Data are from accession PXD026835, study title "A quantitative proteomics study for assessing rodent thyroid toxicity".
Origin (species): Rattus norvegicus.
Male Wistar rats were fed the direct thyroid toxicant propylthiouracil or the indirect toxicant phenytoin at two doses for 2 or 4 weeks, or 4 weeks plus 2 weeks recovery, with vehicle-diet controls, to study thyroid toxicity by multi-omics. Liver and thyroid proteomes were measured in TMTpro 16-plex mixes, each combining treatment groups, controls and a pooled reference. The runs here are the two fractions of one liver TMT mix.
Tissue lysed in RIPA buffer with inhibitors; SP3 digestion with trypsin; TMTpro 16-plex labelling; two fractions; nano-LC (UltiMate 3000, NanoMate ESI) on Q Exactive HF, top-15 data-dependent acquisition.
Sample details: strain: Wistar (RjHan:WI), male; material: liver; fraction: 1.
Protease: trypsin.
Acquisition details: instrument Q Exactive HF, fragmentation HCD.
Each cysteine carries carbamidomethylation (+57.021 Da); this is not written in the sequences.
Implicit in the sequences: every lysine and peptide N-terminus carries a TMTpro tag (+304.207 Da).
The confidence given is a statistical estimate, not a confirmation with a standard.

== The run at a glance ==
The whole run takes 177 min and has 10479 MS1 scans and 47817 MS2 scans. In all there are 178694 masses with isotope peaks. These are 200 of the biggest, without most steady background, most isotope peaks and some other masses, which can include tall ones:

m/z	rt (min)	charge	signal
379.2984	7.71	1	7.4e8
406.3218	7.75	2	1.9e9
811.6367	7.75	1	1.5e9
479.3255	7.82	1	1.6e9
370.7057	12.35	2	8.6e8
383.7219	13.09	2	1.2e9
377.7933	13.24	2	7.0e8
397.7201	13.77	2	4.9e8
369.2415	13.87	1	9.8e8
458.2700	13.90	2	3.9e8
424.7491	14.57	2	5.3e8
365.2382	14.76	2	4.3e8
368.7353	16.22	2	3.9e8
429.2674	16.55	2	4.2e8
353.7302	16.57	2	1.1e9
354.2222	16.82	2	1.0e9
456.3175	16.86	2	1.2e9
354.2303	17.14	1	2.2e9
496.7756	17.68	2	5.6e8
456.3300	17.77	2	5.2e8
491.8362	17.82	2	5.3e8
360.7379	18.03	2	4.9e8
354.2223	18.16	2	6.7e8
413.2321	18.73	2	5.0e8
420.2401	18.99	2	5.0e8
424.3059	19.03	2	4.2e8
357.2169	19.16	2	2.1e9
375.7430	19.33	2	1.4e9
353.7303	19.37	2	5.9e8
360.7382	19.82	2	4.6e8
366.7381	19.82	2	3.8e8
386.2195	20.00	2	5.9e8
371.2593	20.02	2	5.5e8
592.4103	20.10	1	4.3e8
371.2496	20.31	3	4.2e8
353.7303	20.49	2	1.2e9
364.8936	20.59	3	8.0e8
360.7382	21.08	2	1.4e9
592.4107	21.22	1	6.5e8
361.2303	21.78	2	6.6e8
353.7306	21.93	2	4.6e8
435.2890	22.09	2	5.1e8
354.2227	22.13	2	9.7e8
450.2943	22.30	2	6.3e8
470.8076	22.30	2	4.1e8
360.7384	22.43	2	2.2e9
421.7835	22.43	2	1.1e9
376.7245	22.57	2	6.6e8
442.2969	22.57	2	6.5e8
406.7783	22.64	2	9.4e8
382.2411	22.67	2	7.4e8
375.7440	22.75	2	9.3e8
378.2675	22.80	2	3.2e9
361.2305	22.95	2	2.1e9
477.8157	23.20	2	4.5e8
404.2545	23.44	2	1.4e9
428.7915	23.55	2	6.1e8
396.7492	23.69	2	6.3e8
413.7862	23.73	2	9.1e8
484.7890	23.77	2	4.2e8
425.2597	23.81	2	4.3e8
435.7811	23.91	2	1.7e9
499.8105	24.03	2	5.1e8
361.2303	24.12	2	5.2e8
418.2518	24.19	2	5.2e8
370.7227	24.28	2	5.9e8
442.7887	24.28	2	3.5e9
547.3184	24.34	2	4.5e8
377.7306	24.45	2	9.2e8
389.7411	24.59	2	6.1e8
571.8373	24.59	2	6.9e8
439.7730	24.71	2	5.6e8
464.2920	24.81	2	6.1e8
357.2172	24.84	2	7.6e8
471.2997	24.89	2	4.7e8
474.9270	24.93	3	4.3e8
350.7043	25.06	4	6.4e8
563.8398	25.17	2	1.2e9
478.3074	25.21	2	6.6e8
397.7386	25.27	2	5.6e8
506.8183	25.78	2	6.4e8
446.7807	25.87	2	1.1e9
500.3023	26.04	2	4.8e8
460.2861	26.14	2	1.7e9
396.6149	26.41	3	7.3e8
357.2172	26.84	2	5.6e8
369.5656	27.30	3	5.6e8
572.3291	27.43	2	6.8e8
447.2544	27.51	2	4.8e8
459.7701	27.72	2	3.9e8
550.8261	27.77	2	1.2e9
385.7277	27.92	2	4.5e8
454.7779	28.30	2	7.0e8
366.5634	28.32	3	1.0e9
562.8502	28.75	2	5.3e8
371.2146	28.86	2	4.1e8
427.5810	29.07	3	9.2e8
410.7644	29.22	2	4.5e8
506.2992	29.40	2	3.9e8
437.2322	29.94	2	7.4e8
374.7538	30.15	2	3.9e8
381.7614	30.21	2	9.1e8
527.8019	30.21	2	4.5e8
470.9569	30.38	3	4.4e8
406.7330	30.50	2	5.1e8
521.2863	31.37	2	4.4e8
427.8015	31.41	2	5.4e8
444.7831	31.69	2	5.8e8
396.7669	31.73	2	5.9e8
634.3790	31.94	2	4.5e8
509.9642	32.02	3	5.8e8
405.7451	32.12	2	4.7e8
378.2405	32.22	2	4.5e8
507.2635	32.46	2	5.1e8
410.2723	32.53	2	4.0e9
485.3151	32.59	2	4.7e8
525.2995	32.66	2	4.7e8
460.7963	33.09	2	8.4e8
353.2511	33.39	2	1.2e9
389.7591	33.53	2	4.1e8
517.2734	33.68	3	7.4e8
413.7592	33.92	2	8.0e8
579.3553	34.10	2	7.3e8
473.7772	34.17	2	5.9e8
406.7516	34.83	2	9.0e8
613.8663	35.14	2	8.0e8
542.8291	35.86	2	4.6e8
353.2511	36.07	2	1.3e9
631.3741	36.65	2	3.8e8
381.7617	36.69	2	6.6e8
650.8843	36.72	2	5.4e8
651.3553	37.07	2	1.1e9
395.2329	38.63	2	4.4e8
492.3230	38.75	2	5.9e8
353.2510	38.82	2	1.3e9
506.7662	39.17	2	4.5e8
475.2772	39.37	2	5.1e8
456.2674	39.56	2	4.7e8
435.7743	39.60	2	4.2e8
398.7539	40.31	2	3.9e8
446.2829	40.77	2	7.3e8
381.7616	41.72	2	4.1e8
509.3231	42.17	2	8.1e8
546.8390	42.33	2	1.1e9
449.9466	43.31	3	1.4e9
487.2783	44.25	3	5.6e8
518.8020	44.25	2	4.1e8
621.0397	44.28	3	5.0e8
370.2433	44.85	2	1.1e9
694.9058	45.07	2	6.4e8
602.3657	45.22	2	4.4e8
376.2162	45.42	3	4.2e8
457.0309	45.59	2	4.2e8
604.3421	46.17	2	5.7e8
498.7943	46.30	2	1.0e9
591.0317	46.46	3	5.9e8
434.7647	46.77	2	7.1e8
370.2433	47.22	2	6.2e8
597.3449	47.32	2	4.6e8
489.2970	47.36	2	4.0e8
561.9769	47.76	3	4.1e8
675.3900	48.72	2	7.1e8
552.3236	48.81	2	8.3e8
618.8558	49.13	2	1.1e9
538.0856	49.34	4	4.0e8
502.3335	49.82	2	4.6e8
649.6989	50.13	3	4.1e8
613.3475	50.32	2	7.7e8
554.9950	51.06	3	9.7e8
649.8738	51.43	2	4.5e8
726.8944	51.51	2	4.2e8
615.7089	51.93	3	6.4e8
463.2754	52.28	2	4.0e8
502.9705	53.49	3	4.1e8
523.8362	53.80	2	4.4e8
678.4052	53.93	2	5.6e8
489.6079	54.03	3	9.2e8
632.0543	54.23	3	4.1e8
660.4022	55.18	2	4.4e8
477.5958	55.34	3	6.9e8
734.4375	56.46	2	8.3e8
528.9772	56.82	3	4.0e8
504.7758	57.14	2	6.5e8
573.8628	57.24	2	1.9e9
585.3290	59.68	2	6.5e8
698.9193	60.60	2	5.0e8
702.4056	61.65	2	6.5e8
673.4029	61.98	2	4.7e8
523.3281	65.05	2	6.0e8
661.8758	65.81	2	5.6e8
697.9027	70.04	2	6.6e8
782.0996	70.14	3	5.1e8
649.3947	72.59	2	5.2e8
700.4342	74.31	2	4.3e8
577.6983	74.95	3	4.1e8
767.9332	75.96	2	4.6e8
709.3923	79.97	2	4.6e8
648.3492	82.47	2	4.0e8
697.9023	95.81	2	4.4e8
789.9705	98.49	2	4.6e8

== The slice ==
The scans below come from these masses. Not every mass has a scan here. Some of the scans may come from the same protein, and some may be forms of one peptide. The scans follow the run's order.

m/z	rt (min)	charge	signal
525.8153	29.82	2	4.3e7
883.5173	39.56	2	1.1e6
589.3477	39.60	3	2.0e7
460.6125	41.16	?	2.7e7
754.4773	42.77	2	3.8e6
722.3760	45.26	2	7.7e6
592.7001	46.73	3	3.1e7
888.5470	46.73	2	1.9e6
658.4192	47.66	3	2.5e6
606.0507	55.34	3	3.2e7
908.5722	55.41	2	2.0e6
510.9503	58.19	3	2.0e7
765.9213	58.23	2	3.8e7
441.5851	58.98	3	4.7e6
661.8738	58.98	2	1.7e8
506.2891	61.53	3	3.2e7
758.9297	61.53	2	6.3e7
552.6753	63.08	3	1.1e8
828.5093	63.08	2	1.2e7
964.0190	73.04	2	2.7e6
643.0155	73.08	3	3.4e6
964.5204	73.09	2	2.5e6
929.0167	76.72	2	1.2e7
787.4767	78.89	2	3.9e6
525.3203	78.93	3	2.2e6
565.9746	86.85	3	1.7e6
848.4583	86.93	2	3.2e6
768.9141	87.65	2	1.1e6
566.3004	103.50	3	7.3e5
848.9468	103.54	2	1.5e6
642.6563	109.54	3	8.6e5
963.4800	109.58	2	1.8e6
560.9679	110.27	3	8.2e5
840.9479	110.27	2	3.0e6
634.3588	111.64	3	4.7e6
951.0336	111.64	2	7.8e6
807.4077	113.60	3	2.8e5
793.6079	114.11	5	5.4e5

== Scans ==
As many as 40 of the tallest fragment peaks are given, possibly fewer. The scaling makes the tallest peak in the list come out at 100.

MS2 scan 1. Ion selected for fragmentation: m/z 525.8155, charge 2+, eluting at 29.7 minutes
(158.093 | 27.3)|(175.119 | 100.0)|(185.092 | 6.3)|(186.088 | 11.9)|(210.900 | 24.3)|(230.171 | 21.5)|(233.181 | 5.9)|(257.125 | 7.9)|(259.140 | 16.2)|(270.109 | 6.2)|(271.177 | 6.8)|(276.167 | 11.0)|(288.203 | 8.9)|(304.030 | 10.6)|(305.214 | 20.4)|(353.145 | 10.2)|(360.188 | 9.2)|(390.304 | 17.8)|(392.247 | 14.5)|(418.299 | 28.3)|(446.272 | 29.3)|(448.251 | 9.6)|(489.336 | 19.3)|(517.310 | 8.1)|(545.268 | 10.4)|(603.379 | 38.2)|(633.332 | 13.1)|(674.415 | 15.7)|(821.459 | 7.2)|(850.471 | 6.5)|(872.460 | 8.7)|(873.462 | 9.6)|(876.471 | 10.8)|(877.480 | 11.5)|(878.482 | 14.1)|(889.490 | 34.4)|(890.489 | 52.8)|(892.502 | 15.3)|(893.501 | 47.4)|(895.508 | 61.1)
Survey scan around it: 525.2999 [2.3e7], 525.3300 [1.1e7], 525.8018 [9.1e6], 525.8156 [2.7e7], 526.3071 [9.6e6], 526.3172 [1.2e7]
Possible sequences: {"IANATTR": "99%"}
Matched peaks: y1-NH3 (158.093), y1 (175.119), int AN (186.088), int ANA (257.125), y2-NH3 (259.140), y2 (276.167), whole tag (305.214), y3-NH3 (360.188), a1 (390.304), b1 (418.299), y4 (448.251), b2 (489.336), y5-NH3 (545.268), b3 (603.379), y6 (633.332), b4 (674.415)

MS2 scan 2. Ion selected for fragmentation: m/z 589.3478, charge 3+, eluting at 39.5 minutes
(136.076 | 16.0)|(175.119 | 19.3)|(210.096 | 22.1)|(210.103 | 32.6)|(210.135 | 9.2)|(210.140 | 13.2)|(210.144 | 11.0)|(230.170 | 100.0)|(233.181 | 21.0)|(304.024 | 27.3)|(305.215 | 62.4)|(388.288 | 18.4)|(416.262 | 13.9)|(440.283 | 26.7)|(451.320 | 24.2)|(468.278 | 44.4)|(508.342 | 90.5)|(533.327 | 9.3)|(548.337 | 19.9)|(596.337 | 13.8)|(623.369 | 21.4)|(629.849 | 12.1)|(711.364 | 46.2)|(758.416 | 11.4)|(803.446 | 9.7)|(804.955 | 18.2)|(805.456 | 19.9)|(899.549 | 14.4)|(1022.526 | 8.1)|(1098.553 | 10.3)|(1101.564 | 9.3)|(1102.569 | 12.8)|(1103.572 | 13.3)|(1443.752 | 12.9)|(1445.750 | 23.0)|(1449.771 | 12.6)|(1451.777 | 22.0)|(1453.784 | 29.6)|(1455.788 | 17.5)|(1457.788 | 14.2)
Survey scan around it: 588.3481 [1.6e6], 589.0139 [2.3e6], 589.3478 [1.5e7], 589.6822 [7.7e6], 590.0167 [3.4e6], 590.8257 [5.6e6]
Possible sequences: {"YQDKDGK": "99%"}
Matched peaks: imm. Y (136.076), whole tag (305.215), a1 (440.283), y1 (451.320), b1 (468.278), y2 (508.342), b2 (596.337), y3 (623.369), b5++ (629.849), b3 (711.364)

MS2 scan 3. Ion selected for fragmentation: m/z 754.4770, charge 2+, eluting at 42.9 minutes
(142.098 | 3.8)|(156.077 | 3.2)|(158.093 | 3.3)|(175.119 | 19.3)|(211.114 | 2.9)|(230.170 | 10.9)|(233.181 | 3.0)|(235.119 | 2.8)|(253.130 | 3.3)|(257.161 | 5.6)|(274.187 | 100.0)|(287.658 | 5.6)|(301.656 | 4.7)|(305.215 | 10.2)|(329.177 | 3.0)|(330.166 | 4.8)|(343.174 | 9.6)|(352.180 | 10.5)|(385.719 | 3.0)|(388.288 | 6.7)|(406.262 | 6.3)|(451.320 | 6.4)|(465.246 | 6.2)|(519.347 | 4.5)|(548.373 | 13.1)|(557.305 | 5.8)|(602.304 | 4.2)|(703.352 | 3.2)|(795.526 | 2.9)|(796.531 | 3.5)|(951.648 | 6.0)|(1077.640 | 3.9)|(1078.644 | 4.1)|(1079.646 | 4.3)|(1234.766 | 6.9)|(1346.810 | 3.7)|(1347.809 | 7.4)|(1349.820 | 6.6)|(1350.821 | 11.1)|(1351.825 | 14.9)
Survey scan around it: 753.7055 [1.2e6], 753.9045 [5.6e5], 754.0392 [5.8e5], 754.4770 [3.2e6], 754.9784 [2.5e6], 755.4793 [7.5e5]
Possible sequences: {"TLKPADVR": "99%"}
Matched peaks: y1-NH3 (158.093), y1 (175.119), y2-NH3 (257.161), y2 (274.187), whole tag (305.215), b1 (406.262), b2 (519.347), y5 (557.305), b3 (951.648), b6 (1234.766)

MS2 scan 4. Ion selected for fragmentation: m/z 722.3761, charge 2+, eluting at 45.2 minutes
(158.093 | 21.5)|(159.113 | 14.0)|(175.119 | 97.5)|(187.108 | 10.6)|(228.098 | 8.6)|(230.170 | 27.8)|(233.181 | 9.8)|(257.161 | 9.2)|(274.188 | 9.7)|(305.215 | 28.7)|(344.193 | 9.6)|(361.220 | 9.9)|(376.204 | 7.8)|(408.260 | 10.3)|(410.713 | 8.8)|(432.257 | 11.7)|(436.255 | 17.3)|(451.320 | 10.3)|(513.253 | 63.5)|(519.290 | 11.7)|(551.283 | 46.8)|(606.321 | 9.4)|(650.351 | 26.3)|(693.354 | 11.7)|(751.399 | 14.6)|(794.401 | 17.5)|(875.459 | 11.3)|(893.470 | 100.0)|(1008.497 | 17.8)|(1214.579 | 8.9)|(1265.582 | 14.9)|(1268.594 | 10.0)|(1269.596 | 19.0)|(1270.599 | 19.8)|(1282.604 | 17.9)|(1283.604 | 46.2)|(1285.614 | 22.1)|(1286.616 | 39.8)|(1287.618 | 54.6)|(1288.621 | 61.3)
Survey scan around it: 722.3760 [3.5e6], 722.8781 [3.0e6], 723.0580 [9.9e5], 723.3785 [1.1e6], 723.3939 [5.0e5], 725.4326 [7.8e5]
Possible sequences: {"MDVTSSSASVR": "99%"}
Matched peaks: y1-NH3 (158.093), int SV-CO (159.113), y1 (175.119), int SV (187.108), y2-NH3 (257.161), y2 (274.188), whole tag (305.215), y3-NH3 (344.193), y3 (361.220), a1 (408.260), y4 (432.257), b1 (436.255), y5 (519.290), b2 (551.283), y6 (606.321), b3 (650.351), y7 (693.354), b4 (751.399), y8 (794.401), y9-H2O (875.459), y9 (893.470), y10 (1008.497)

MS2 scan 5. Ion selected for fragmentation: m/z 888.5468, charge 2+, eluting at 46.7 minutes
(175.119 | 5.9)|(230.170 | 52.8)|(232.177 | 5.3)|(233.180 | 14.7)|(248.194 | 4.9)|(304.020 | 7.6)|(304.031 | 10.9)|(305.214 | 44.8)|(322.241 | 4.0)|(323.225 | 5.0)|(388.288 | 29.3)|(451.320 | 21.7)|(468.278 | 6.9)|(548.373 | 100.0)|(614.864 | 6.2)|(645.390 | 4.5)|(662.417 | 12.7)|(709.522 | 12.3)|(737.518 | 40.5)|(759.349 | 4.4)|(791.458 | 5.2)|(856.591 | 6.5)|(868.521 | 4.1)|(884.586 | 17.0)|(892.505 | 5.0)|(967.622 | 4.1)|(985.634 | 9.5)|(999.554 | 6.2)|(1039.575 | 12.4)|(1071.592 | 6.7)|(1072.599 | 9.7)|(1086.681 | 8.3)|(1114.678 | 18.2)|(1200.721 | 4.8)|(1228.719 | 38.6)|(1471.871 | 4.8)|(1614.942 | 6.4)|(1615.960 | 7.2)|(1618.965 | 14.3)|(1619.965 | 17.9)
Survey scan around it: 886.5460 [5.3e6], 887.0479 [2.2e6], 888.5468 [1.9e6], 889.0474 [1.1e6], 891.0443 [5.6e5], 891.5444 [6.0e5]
Possible sequences: {"KFTENPK": "99%"}
Matched peaks: whole tag (305.214), y1 (451.320), y2 (548.373), b5++ (614.864), y3-NH3 (645.390), y3 (662.417), a1 (709.522), b1 (737.518), y4 (791.458), a2 (856.591), b2 (884.586), y5 (892.505), b3-H2O (967.622), b3 (985.634), y6 (1039.575), a4 (1086.681), b4 (1114.678), a5 (1200.721), b5 (1228.719)

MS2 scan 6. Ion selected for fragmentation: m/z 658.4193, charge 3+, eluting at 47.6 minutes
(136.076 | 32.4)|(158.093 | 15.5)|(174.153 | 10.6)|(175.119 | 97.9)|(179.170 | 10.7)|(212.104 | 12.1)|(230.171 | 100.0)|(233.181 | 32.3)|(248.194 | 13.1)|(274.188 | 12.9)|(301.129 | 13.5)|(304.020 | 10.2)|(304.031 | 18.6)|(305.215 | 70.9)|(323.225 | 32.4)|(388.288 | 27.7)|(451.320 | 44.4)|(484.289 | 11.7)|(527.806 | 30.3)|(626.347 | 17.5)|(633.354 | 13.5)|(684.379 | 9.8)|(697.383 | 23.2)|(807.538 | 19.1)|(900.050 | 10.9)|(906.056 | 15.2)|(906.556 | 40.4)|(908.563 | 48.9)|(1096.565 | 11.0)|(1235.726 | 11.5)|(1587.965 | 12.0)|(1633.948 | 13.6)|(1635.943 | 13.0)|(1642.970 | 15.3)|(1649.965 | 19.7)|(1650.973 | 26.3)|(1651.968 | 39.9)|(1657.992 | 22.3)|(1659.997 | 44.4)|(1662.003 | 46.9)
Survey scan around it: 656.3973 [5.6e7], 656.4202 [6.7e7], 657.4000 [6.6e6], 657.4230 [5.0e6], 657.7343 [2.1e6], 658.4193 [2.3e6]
Possible sequences: {"KGIEESLKR at M+1": "70%", "another sequence or form": "30%"}
Matched peaks: y1-NH3 (158.093), y1 (175.119), whole tag (305.215), y4 (807.538), y8 (1235.726)

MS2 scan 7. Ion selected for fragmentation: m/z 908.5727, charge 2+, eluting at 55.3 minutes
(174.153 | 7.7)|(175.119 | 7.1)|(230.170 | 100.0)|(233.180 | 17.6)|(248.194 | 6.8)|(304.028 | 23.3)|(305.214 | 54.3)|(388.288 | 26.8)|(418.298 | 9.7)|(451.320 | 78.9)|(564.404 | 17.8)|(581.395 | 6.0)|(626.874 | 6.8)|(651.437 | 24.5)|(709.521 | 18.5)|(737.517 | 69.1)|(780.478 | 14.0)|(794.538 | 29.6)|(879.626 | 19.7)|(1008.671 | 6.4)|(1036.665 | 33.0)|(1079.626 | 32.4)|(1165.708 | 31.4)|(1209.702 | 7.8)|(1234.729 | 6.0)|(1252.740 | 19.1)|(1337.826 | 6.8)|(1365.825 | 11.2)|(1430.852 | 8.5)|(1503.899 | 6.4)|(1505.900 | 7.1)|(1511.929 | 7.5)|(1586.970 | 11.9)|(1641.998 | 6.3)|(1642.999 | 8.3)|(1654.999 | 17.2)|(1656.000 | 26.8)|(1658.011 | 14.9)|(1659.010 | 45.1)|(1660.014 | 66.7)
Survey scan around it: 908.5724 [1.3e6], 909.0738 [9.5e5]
Possible sequences: {"KGIEESLK": "99%"}
Matched peaks: whole tag (305.214), y1 (451.320), y2 (564.404), b6++ (626.874), y3 (651.437), a1 (709.521), b1 (737.517), y4 (780.478), b2 (794.538), a3 (879.626), a4 (1008.671), b4 (1036.665), y7 (1079.626), b5 (1165.708), b6-H2O (1234.729), b6 (1252.740), a7 (1337.826), b7 (1365.825)

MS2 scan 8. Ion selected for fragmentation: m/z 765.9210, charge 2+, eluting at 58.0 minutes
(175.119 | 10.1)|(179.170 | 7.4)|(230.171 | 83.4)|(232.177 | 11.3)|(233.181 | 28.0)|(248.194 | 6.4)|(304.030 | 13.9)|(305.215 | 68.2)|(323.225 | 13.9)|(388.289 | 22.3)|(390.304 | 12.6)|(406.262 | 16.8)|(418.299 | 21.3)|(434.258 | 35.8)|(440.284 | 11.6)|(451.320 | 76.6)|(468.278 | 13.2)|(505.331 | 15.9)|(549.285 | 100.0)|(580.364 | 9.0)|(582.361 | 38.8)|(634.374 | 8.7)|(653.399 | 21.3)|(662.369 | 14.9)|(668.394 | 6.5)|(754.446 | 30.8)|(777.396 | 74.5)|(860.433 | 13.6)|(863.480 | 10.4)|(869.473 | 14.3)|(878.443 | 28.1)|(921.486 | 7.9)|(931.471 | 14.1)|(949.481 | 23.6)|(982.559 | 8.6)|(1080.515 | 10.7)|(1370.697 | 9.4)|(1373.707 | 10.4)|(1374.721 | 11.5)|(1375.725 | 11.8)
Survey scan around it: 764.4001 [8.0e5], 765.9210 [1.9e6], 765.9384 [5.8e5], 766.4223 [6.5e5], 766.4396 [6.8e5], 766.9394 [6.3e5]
Possible sequences: {"EDIDTAMK": "99%"}
Matched peaks: whole tag (305.215), a1 (406.262), b1 (434.258), y1 (451.320), b2 (549.285), y2 (582.361), a3 (634.374), y3 (653.399), b3 (662.369), y4 (754.446), b4 (777.396), b5-H2O (860.433), y5 (869.473), b5 (878.443), a6 (921.486), b6-H2O (931.471), b6 (949.481), y6 (982.559), b7 (1080.515)

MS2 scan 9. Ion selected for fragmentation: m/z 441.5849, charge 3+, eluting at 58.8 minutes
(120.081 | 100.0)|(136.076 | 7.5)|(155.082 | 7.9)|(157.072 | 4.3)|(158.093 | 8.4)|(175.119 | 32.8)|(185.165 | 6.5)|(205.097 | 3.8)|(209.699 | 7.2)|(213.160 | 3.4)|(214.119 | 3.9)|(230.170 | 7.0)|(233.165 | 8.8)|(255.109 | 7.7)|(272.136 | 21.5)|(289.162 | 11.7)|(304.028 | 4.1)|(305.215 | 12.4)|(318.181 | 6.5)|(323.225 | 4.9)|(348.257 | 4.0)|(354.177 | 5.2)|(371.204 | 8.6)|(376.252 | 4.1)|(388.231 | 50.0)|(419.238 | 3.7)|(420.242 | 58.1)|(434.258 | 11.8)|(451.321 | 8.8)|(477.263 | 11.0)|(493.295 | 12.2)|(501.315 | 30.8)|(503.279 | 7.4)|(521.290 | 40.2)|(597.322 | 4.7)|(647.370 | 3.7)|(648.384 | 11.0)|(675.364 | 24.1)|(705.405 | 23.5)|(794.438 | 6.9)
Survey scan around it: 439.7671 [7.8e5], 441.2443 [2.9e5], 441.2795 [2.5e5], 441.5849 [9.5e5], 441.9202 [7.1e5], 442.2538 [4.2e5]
Possible sequences: {"DTPGFIVNR": "99%"}
Matched peaks: imm. F (120.081), int PG (155.082), y1-NH3 (158.093), y1 (175.119), int IV-CO (185.165), int GF (205.097), int IV (213.160), int VN (214.119), y2-NH3 (272.136), y2 (289.162), whole tag (305.215), int GFI (318.181), y3-NH3 (371.204), y3 (388.231), b1 (420.242), a2 (493.295), y4 (501.315), b2-H2O (503.279), b2 (521.290), a4 (647.370), y5 (648.384), b4 (675.364), y6 (705.405)

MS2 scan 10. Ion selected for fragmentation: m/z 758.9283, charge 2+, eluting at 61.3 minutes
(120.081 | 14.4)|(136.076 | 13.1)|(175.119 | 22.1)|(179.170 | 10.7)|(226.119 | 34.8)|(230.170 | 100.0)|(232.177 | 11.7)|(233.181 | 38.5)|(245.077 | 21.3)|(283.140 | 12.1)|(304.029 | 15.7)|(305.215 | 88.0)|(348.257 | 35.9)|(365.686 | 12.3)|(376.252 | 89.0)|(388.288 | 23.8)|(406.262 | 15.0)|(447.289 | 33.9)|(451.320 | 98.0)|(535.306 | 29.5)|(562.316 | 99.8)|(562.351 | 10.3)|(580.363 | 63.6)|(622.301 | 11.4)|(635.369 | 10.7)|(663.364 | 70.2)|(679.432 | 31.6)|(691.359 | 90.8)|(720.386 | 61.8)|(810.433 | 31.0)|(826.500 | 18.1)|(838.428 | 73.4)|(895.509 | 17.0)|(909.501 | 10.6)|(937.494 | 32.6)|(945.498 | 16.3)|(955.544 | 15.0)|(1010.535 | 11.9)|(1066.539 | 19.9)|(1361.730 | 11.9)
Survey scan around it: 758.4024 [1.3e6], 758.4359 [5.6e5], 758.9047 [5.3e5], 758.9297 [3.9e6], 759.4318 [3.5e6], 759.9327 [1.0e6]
Possible sequences: {"AADEFVEK": "99%"}
Matched peaks: imm. F (120.081), int DE (245.077), whole tag (305.215), a1 (348.257), b1 (376.252), b2 (447.289), y1 (451.320), b3 (562.316), y2-H2O (562.351), y2 (580.363), a4 (663.364), y3 (679.432), b4 (691.359), a5 (810.433), y4 (826.500), b5 (838.428), a6 (909.501), b6 (937.494), y5 (955.544), b7 (1066.539)

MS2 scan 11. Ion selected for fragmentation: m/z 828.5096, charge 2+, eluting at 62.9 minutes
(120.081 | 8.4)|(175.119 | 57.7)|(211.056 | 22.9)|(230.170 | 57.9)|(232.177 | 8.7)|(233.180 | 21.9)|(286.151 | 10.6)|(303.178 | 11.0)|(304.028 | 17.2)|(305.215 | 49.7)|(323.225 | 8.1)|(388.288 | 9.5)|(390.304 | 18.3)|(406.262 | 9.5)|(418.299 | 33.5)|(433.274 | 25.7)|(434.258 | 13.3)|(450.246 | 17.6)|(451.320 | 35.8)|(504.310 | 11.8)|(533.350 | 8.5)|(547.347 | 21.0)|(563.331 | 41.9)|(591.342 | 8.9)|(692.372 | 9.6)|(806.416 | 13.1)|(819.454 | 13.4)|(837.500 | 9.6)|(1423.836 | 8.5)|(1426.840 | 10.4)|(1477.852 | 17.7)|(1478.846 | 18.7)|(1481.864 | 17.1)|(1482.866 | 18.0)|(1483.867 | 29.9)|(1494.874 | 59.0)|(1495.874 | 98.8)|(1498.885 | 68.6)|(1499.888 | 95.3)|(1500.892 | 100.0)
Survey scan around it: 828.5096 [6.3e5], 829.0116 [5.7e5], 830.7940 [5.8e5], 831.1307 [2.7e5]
Possible sequences: {"LKNELFQR": "99%"}
Matched peaks: imm. F (120.081), y1 (175.119), y2-NH3 (286.151), y2 (303.178), whole tag (305.215), a1 (390.304), b1 (418.299), y3 (450.246), b4++ (547.347), y4 (563.331), y5 (692.372), y6 (806.416)

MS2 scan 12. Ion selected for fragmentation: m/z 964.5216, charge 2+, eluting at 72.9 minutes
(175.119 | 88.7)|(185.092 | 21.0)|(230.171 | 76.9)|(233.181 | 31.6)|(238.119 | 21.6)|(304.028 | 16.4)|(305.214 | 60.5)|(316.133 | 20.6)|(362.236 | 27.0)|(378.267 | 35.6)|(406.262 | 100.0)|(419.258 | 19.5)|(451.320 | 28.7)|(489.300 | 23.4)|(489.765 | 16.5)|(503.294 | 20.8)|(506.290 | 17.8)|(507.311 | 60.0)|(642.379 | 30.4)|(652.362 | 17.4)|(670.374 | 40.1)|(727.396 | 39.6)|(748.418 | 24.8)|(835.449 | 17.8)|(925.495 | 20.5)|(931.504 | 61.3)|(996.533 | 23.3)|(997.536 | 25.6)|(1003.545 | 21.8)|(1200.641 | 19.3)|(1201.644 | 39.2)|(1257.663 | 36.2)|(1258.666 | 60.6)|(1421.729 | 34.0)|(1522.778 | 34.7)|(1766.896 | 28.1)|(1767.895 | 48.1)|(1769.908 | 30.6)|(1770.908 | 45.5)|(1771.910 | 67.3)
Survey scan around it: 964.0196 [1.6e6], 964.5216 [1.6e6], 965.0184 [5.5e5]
Possible sequences: {"TTYGPTAPSMISAAVR at M+1": "99%"}
Matched peaks: y1 (175.119), int PS (185.092), whole tag (305.214), int PSM (316.133), a1 (378.267), b1 (406.262), b2-H2O (489.300), y5 (503.294), b2 (507.311), a3 (642.379), b3-H2O (652.362), b3 (670.374), b4 (727.396), b6 (925.495), y9 (931.504), b7 (996.533), b7 M+1 (997.536), y12 (1200.641), y12 M+1 (1201.644), y13 (1257.663), y13 M+1 (1258.666)

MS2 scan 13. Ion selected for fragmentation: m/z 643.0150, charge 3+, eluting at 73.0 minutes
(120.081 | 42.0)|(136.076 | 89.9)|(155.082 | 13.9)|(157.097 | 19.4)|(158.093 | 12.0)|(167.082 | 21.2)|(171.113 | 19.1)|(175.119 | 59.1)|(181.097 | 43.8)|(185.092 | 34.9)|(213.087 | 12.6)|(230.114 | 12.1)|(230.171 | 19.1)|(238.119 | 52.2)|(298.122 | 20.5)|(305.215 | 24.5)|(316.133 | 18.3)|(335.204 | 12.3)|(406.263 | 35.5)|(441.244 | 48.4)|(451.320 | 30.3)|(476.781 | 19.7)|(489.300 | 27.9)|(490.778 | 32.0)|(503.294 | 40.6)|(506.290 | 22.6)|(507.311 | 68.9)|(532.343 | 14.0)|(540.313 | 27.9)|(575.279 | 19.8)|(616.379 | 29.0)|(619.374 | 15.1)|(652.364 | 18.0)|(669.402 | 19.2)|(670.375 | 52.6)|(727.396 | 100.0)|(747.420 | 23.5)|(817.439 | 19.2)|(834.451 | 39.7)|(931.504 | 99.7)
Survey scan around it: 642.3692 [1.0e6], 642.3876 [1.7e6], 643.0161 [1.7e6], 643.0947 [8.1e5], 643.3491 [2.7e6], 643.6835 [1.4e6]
Possible sequences: {"TTYGPTAPSMISAAVR": "99%"}
Matched peaks: imm. Y (136.076), int GP (155.082), int PS-CO (157.097), y1-NH3 (158.093), int PS-H2O (167.082), int AV (171.113), y1 (175.119), int PS (185.092), int SAA (230.114), int PSM-H2O (298.122), whole tag (305.215), int PSM (316.133), b1 (406.263), b2-H2O (489.300), y5 (503.294), b2 (507.311), y6 (616.379), b3-H2O (652.364), b3 (670.375), b4 (727.396), y7 (747.420), y8 (834.451), y9 (931.504)

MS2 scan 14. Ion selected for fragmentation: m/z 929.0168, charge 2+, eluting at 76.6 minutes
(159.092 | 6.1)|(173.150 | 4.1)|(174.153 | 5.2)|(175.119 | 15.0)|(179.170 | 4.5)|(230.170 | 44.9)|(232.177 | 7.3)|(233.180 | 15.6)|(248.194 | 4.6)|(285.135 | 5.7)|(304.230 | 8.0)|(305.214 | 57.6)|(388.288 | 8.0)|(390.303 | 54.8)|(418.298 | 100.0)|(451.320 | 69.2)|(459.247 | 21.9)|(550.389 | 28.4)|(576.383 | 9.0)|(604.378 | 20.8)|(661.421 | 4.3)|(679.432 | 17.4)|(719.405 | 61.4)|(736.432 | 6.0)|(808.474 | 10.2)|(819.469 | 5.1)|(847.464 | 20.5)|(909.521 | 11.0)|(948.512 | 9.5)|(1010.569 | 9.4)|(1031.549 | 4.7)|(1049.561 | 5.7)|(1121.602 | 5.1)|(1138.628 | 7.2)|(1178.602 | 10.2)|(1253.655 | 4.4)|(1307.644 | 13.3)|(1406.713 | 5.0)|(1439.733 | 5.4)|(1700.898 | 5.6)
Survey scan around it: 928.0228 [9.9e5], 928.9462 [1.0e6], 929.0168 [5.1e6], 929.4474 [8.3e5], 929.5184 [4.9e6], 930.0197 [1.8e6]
Possible sequences: {"LWDQTTEEVK": "75%", "another sequence or form": "25%"}
Matched peaks: imm. W (159.092), whole tag (305.214), a1 (390.303), b1 (418.298), y1 (451.320), y2 (550.389), a2 (576.383), b2 (604.378), y3-H2O (661.421), y3 (679.432), b3 (719.405), y4 (808.474), a4 (819.469), b4 (847.464), y5 (909.521), b5 (948.512), y6 (1010.569), b6-H2O (1031.549), b6 (1049.561), y7-NH3 (1121.602), y7 (1138.628), b7 (1178.602), y8 (1253.655), b8 (1307.644), b9 (1406.713), y9 (1439.733)

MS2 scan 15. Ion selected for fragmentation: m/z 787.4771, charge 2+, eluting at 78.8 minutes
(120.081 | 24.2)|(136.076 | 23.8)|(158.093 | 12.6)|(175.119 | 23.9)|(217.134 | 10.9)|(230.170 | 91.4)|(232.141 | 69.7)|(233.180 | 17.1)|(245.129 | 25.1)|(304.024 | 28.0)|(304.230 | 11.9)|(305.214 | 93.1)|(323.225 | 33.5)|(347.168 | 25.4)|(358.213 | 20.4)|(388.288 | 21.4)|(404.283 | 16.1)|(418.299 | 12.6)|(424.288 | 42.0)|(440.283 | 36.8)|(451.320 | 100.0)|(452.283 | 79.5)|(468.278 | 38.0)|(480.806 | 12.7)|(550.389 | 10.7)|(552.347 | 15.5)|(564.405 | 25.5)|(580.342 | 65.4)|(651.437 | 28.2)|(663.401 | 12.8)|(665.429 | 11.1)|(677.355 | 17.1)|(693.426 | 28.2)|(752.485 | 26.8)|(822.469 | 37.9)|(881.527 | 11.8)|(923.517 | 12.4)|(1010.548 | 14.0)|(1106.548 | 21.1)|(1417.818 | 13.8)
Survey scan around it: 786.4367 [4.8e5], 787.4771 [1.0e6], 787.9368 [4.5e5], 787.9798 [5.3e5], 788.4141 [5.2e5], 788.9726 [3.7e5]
Possible sequences: {"FQLETSLK": "99%"}
Matched peaks: imm. F (120.081), whole tag (305.214), a1 (424.288), y1 (451.320), b1 (452.283), a2 (552.347), y2 (564.405), b2 (580.342), y3 (651.437), a3 (665.429), b3 (693.426), y4 (752.485), b4 (822.469), y5 (881.527), b5 (923.517), b6 (1010.548)

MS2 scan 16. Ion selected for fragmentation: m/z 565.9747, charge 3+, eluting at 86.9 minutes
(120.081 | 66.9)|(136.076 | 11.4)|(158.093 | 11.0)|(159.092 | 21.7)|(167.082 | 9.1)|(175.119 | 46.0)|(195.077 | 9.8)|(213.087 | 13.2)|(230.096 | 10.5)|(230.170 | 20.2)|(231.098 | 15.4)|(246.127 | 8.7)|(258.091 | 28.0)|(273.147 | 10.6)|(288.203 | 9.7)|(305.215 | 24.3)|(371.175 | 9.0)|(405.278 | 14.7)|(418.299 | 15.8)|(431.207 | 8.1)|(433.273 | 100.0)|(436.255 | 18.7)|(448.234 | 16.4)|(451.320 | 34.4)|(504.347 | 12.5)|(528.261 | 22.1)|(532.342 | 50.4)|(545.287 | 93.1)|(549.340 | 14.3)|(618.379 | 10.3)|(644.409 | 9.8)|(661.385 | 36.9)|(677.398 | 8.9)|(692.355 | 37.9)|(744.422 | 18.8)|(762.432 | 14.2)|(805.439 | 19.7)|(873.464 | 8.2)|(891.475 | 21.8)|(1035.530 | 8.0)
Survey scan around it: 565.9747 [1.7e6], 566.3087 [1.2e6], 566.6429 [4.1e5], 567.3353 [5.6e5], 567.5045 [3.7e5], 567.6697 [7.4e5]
Possible sequences: {"QVETELFPCLR": "99%"}
Matched peaks: imm. F (120.081), y1-NH3 (158.093), y1 (175.119), int ET-H2O (213.087), int PC-CO (230.096), int ET (231.098), int PC (258.091), y4++ (273.147), y2 (288.203), whole tag (305.215), int PCL (371.175), a1 (405.278), y3-NH3 (431.207), b1 (433.273), y3 (448.234), a2 (504.347), y4-NH3 (528.261), b2 (532.342), y4 (545.287), b3 (661.385), y5 (692.355), b4-H2O (744.422), b4 (762.432), y6 (805.439), b5-H2O (873.464), b5 (891.475), y8 (1035.530)

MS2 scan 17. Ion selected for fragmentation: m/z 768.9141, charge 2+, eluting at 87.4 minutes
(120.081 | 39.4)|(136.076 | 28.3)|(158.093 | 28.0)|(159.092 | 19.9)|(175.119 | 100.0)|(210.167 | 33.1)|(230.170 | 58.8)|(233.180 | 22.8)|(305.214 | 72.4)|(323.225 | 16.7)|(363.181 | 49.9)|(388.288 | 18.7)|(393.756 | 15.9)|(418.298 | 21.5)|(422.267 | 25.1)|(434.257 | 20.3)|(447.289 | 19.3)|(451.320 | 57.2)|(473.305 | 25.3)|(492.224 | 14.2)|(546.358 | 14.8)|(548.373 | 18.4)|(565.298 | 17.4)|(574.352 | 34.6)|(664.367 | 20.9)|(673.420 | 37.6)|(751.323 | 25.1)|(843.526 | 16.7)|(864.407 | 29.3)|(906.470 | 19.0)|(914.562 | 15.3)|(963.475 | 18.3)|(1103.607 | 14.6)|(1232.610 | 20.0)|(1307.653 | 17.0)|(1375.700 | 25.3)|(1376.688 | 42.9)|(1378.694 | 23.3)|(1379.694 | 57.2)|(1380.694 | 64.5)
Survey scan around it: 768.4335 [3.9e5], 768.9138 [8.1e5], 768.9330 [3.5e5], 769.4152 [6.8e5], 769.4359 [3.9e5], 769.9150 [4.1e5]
Possible sequences: {"PATVLGAMEMGR": "99%"}
Matched peaks: y1-NH3 (158.093), y1 (175.119), whole tag (305.214), y3 (363.181), b2 (473.305), y4 (492.224), a3 (546.358), b3 (574.352), b4 (673.420), y7 (751.323), b6 (843.526), y8 (864.407), b7 (914.562), y9 (963.475)

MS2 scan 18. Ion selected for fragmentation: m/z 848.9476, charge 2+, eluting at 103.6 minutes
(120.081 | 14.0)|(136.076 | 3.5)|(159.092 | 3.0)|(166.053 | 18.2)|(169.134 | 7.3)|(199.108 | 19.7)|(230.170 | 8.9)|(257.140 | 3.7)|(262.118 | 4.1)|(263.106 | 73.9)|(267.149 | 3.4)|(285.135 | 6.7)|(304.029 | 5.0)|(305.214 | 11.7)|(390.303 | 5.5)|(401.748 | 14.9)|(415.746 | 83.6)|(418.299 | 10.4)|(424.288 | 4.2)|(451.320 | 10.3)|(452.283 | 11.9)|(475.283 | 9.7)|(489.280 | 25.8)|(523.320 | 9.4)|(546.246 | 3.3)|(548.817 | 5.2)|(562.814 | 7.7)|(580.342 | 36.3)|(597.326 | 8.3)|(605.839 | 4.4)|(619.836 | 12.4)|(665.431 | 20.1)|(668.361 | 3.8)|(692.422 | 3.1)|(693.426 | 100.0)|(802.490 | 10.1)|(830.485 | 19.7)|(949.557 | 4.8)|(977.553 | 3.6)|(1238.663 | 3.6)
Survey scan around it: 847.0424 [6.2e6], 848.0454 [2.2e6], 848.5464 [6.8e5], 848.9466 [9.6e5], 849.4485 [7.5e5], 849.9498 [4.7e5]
Possible sequences: {"FAGLHFFNPVPM[Oxidation]": "99%"}
Matched peaks: imm. F (120.081), y1 (166.053), y2-CH4SO (199.108), int HF-CO (257.140), int FN (262.118), y2 (263.106), int HF (285.135), whole tag (305.214), a1 (424.288), b1 (452.283), b6++ (489.280), b2 (523.320), int HFFN (546.246), b7++ (562.814), b3 (580.342), b8++ (619.836), a4 (665.431), b9++ (668.361), b4 (693.426), a5 (802.490), b5 (830.485), a6 (949.557), b6 (977.553), b8 (1238.663)

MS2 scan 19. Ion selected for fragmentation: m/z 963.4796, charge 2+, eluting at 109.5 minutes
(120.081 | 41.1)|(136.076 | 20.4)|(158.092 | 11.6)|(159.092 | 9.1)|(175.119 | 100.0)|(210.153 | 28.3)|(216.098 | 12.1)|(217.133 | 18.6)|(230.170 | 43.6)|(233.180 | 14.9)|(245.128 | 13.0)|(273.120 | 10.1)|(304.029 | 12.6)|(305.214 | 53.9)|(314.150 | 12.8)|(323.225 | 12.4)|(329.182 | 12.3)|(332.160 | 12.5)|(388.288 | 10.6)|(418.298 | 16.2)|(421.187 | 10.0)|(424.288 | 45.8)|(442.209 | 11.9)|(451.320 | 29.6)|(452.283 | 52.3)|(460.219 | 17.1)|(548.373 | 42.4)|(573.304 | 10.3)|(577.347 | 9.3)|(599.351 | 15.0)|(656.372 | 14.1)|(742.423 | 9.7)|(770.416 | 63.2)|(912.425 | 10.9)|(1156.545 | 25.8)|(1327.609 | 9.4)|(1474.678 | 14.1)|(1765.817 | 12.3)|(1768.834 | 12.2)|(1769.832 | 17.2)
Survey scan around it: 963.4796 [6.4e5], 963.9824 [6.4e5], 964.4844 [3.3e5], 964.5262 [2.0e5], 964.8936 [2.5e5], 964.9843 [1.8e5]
Possible sequences: {"FFGNPFSQLYMDR": "99%"}
Matched peaks: imm. F (120.081), imm. Y (136.076), y1-NH3 (158.092), y1 (175.119), int SQ (216.098), int PF-CO (217.133), int PF (245.128), y2-NH3 (273.120), whole tag (305.214), int PFS-H2O (314.150), int SQL (329.182), int PFS (332.160), y3 (421.187), a1 (424.288), b1 (452.283), int PFSQ (460.219), int PFSQL (573.304), b2 (599.351), b3 (656.372), a4 (742.423), b4 (770.416), y7 (912.425), y9 (1156.545), y11 (1327.609), y12 (1474.678)

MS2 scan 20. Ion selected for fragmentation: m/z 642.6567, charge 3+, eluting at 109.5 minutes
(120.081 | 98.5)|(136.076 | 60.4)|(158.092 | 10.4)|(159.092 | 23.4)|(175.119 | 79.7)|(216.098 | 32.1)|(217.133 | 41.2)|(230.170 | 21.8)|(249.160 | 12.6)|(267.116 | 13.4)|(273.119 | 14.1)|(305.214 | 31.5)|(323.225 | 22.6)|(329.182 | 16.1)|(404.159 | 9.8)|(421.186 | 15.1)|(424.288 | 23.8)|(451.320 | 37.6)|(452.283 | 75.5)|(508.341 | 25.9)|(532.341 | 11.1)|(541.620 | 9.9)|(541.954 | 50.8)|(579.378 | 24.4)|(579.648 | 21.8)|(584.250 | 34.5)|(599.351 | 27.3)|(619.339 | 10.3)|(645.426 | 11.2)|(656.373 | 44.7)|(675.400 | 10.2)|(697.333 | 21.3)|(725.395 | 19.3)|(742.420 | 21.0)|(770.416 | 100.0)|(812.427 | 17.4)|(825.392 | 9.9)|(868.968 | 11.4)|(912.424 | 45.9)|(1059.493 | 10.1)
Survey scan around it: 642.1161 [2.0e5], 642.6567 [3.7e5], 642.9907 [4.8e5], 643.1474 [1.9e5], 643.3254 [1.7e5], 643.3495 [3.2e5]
The same neutral mass as scan 19, at another charge and at about the same time. The peaks in common include that scan's b1, b2, b3, b4, y1, y3 and y7.
Possible sequences: {"FFGNPFSQLYMDR": "99%"}
Matched peaks: imm. F (120.081), imm. Y (136.076), y1-NH3 (158.092), y1 (175.119), int SQ (216.098), y2-NH3 (273.119), whole tag (305.214), int SQL (329.182), y3-NH3 (404.159), y3 (421.186), a1 (424.288), b1 (452.283), y4 (584.250), b2 (599.351), b3 (656.373), y5 (697.333), a4 (742.420), b4 (770.416), y6 (825.392), y7 (912.424), y8 (1059.493)

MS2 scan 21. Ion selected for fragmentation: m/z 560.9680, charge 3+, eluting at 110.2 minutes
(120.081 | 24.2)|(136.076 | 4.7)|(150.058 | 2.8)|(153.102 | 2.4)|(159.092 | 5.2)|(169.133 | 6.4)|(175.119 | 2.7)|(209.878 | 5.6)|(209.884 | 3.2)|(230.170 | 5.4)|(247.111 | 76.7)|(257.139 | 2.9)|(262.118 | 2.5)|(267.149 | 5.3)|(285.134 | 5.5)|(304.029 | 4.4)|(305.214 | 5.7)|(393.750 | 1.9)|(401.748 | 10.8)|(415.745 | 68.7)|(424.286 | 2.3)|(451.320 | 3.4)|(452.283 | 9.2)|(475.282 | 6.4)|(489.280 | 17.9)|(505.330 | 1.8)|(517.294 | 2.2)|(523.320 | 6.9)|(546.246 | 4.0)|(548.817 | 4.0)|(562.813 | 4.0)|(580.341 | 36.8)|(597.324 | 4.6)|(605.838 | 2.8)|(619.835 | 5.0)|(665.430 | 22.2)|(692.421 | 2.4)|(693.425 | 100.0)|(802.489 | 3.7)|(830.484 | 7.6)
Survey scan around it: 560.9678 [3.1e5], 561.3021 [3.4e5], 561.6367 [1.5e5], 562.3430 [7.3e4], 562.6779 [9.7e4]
Compared with scan 18, the neutral mass is about 16.00 Da lighter. The peaks in common include that scan's b1, b2, b3, b4, b5, b6++, b7++ and b8++. Shifted by that mass: that scan's y1 to 150.058, y2 to 247.111.
Possible sequences: {"FAGLHFFNPVPM": "99%"}
Matched peaks: imm. F (120.081), y1 (150.058), y2 (247.111), int HF-CO (257.139), int FN (262.118), int HF (285.134), whole tag (305.214), b5++ (415.745), a1 (424.286), b1 (452.283), b6++ (489.280), b2 (523.320), int HFFN (546.246), b7++ (562.813), b3 (580.341), b8++ (619.835), a4 (665.430), b4 (693.425), a5 (802.489), b5 (830.484)

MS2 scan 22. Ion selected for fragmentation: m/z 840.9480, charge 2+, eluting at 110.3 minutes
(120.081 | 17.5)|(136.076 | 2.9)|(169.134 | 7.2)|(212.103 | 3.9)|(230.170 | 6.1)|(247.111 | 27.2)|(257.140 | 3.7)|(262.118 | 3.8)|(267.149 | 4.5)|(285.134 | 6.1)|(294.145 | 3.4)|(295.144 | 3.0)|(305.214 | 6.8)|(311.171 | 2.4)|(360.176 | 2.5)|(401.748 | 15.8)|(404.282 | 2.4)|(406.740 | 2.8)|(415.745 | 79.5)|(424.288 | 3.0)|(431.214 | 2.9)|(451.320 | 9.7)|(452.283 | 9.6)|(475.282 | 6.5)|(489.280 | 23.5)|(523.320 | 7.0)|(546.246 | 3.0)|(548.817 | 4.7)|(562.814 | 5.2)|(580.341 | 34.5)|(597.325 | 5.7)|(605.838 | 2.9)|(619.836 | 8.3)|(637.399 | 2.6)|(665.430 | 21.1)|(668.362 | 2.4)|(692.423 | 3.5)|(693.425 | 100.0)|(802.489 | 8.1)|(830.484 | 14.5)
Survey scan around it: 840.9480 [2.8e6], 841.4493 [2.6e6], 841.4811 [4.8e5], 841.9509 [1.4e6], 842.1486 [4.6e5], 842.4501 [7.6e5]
Same neutral mass as scan 21, at another charge and at about the same time. Recurring here: that scan's b2, b3, b4, b5, b6++, b7++, b8++ and y2.
Possible sequences: {"FAGLHFFNPVPM": "99%"}
Matched peaks: imm. F (120.081), int NP (212.103), y2 (247.111), int HF-CO (257.140), int FN (262.118), int FF-CO (267.149), int HF (285.134), int FF (295.144), whole tag (305.214), int NPV (311.171), a1 (424.288), b1 (452.283), b6++ (489.280), b2 (523.320), int HFFN (546.246), b7++ (562.814), b3 (580.341), b8++ (619.836), a4 (665.430), b9++ (668.362), b4 (693.425), a5 (802.489), b5 (830.484)

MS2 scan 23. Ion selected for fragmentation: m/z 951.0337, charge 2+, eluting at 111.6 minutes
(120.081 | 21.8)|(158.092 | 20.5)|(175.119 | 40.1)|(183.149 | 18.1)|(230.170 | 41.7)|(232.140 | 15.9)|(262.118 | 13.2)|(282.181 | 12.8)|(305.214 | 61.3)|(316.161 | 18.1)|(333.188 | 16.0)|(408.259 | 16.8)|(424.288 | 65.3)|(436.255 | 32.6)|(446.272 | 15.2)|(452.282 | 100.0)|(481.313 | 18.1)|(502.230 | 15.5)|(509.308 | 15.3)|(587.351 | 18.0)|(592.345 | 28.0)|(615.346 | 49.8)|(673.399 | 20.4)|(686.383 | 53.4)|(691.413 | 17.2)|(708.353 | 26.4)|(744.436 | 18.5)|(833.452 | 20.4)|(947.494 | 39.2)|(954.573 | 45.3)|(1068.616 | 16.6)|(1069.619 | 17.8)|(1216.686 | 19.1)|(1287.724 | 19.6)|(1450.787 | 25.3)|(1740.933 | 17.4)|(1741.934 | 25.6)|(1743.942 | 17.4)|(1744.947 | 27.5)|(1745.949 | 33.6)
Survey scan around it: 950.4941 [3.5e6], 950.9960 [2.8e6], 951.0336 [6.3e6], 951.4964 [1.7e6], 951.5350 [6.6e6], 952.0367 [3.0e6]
Possible sequences: {"FYAFNPLAGGLLTGR": "99%"}
Matched peaks: imm. F (120.081), y1-NH3 (158.092), y1 (175.119), y2 (232.140), int FN (262.118), int PLA (282.181), whole tag (305.214), y3-NH3 (316.161), y3 (333.188), a1 (424.288), y4 (446.272), b1 (452.282), int PLAGGL (509.308), a2 (587.351), b2 (615.346), y7 (673.399), b3 (686.383), y8 (744.436), b4 (833.452), b5 (947.494), y10 (954.573), y11 (1068.616), y11 M+1 (1069.619)

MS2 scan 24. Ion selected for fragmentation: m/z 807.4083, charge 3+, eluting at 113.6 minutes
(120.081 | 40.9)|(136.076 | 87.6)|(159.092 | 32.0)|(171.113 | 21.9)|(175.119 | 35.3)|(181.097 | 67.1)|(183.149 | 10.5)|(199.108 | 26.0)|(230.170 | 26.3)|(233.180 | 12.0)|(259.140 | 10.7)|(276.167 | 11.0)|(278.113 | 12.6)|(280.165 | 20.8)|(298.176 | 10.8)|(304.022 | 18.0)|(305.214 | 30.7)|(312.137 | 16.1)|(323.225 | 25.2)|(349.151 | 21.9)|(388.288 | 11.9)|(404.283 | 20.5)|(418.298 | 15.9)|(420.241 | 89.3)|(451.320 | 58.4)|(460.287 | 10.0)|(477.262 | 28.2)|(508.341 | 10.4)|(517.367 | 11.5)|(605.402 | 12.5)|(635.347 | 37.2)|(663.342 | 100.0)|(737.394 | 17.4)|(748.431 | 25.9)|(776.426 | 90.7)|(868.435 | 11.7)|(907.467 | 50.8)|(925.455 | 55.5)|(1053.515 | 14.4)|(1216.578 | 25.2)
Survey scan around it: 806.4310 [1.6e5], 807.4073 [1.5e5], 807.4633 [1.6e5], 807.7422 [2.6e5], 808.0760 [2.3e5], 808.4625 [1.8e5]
Possible sequences: {"N[Deamidated]GWIMPTVYQGMYNAITR": "99%"}
Matched peaks: imm. Y (136.076), imm. W (159.092), int PT-CO (171.113), y1 (175.119), int PT-H2O (181.097), int PT (199.108), y2-NH3 (259.140), y2 (276.167), int YN (278.113), int PTV-H2O (280.165), int PTV (298.176), whole tag (305.214), int YQG (349.151), b1 (420.241), y4 (460.287), b2 (477.262), a3 (635.347), b3 (663.342), y6 (737.394), a4 (748.431), b4 (776.426), y7 (868.435), b5 (907.467), y8 (925.455), y9 (1053.515), y10 (1216.578)

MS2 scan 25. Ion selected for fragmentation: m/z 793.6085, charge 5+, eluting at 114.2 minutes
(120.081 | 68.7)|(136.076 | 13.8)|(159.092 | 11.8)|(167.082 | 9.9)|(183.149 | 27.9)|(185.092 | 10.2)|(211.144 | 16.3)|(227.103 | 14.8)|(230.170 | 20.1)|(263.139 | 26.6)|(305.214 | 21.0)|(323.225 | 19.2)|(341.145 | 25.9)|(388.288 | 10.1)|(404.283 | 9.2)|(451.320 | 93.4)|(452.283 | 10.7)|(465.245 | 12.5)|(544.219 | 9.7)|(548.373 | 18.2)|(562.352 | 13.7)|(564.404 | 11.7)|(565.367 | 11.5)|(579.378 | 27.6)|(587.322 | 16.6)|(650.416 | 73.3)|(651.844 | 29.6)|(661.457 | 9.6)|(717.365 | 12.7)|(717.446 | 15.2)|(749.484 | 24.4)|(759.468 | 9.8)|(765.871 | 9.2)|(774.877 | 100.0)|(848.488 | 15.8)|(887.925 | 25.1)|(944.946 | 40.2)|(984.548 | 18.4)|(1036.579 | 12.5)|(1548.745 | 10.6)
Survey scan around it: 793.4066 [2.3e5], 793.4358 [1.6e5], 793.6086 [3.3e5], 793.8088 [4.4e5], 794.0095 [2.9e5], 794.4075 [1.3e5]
Possible sequences: {"FILDGWHEMDPENPLFQPSPSMNNLVAQK at M+1": "90%"}
Matched peaks: imm. F (120.081), imm. W (159.092), int PS-H2O (167.082), int PL-CO (183.149), int PS (185.092), int PL (211.144), int PE (227.103), whole tag (305.214), int PEN (341.145), y1 (451.320), b1 (452.283), int PSMNN (544.219), y2-NH3 (562.352), b2 (565.367), y2 (579.378), b7++ (587.322), y3 (650.416), b8++ (651.844), b9++ (717.365), y4 (749.484), b10-H2O++ (765.871), b10++ (774.877), b12++ (887.925), b13++ (944.946), b6 (1036.579), b10 (1548.745)

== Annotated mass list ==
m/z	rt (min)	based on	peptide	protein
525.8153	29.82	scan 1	IANATTR	Hadh
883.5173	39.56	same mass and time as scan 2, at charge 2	YQDKDGK	Akr7a3
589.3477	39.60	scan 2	YQDKDGK	Akr7a3
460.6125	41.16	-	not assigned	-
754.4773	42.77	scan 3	TLKPADVR	Akr7a3
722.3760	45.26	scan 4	MDVTSSSASVR	Akr7a3
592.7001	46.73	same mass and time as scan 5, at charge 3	KFTENPK	Hadh
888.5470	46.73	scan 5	KFTENPK	Hadh
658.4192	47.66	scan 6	KGIEESLKR at M+1 (uncertain)	Hadh, if the peptide is right
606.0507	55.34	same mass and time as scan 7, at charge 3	KGIEESLK	Hadh
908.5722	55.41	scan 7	KGIEESLK	Hadh
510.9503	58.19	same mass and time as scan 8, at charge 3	EDIDTAMK	Hadh
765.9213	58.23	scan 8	EDIDTAMK	Hadh
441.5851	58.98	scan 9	DTPGFIVNR	Hadh
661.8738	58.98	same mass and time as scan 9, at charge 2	DTPGFIVNR	Hadh
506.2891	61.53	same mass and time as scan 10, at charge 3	AADEFVEK	Hadh
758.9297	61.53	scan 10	AADEFVEK	Hadh
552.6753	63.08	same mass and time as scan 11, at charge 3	LKNELFQR	Hadh
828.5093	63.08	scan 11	LKNELFQR	Hadh
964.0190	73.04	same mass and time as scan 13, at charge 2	TTYGPTAPSMISAAVR	Akr7a3
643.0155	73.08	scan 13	TTYGPTAPSMISAAVR	Akr7a3
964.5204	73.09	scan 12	TTYGPTAPSMISAAVR at M+1	Akr7a3
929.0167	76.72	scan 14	LWDQTTEEVK (uncertain)	-
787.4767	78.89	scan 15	FQLETSLK	Akr7a3
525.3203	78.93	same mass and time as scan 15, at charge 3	FQLETSLK	Akr7a3
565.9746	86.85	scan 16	QVETELFPCLR	Akr7a3
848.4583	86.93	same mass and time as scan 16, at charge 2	QVETELFPCLR	Akr7a3
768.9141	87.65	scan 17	PATVLGAMEMGR	Akr7a3
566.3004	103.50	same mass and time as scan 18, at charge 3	FAGLHFFNPVPM[Oxidation]	Hadh
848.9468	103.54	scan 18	FAGLHFFNPVPM[Oxidation]	Hadh
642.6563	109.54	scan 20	FFGNPFSQLYMDR	Akr7a3
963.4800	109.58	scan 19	FFGNPFSQLYMDR	Akr7a3
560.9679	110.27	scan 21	FAGLHFFNPVPM	Hadh
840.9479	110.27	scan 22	FAGLHFFNPVPM	Hadh
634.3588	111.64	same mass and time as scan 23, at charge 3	FYAFNPLAGGLLTGR	Akr7a3
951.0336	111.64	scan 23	FYAFNPLAGGLLTGR	Akr7a3
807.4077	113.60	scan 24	N[Deamidated]GWIMPTVYQGMYNAITR	Akr7a3
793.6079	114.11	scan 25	FILDGWHEMDPENPLFQPSPSMNNLVAQK at M+1	Hadh

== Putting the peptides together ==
- Scans 1, 5, 7, 8, 9, 10, 11, 18, 21, 22 and 25: 9 peptides of Hydroxyacyl-coenzyme A dehydrogenase, mitochondrial (Hadh, Q9WVK7). These scans cover residues 68-75, 81-95, 126-133, 156-162, 166-177, 213-221, 242-249 and 272-300 of its 314 residues. Scan 6 may belong here too.
- Scans 2, 3, 4, 12, 13, 15, 16, 17, 19, 20, 23 and 24: 10 peptides of Aldo-keto reductase family 7 member A3 (Akr7a3, P38918). These scans cover residues 6-17, 19-29, 81-96, 156-184, 190-204, 207-213, 219-231 and 250-265 of its 327 residues.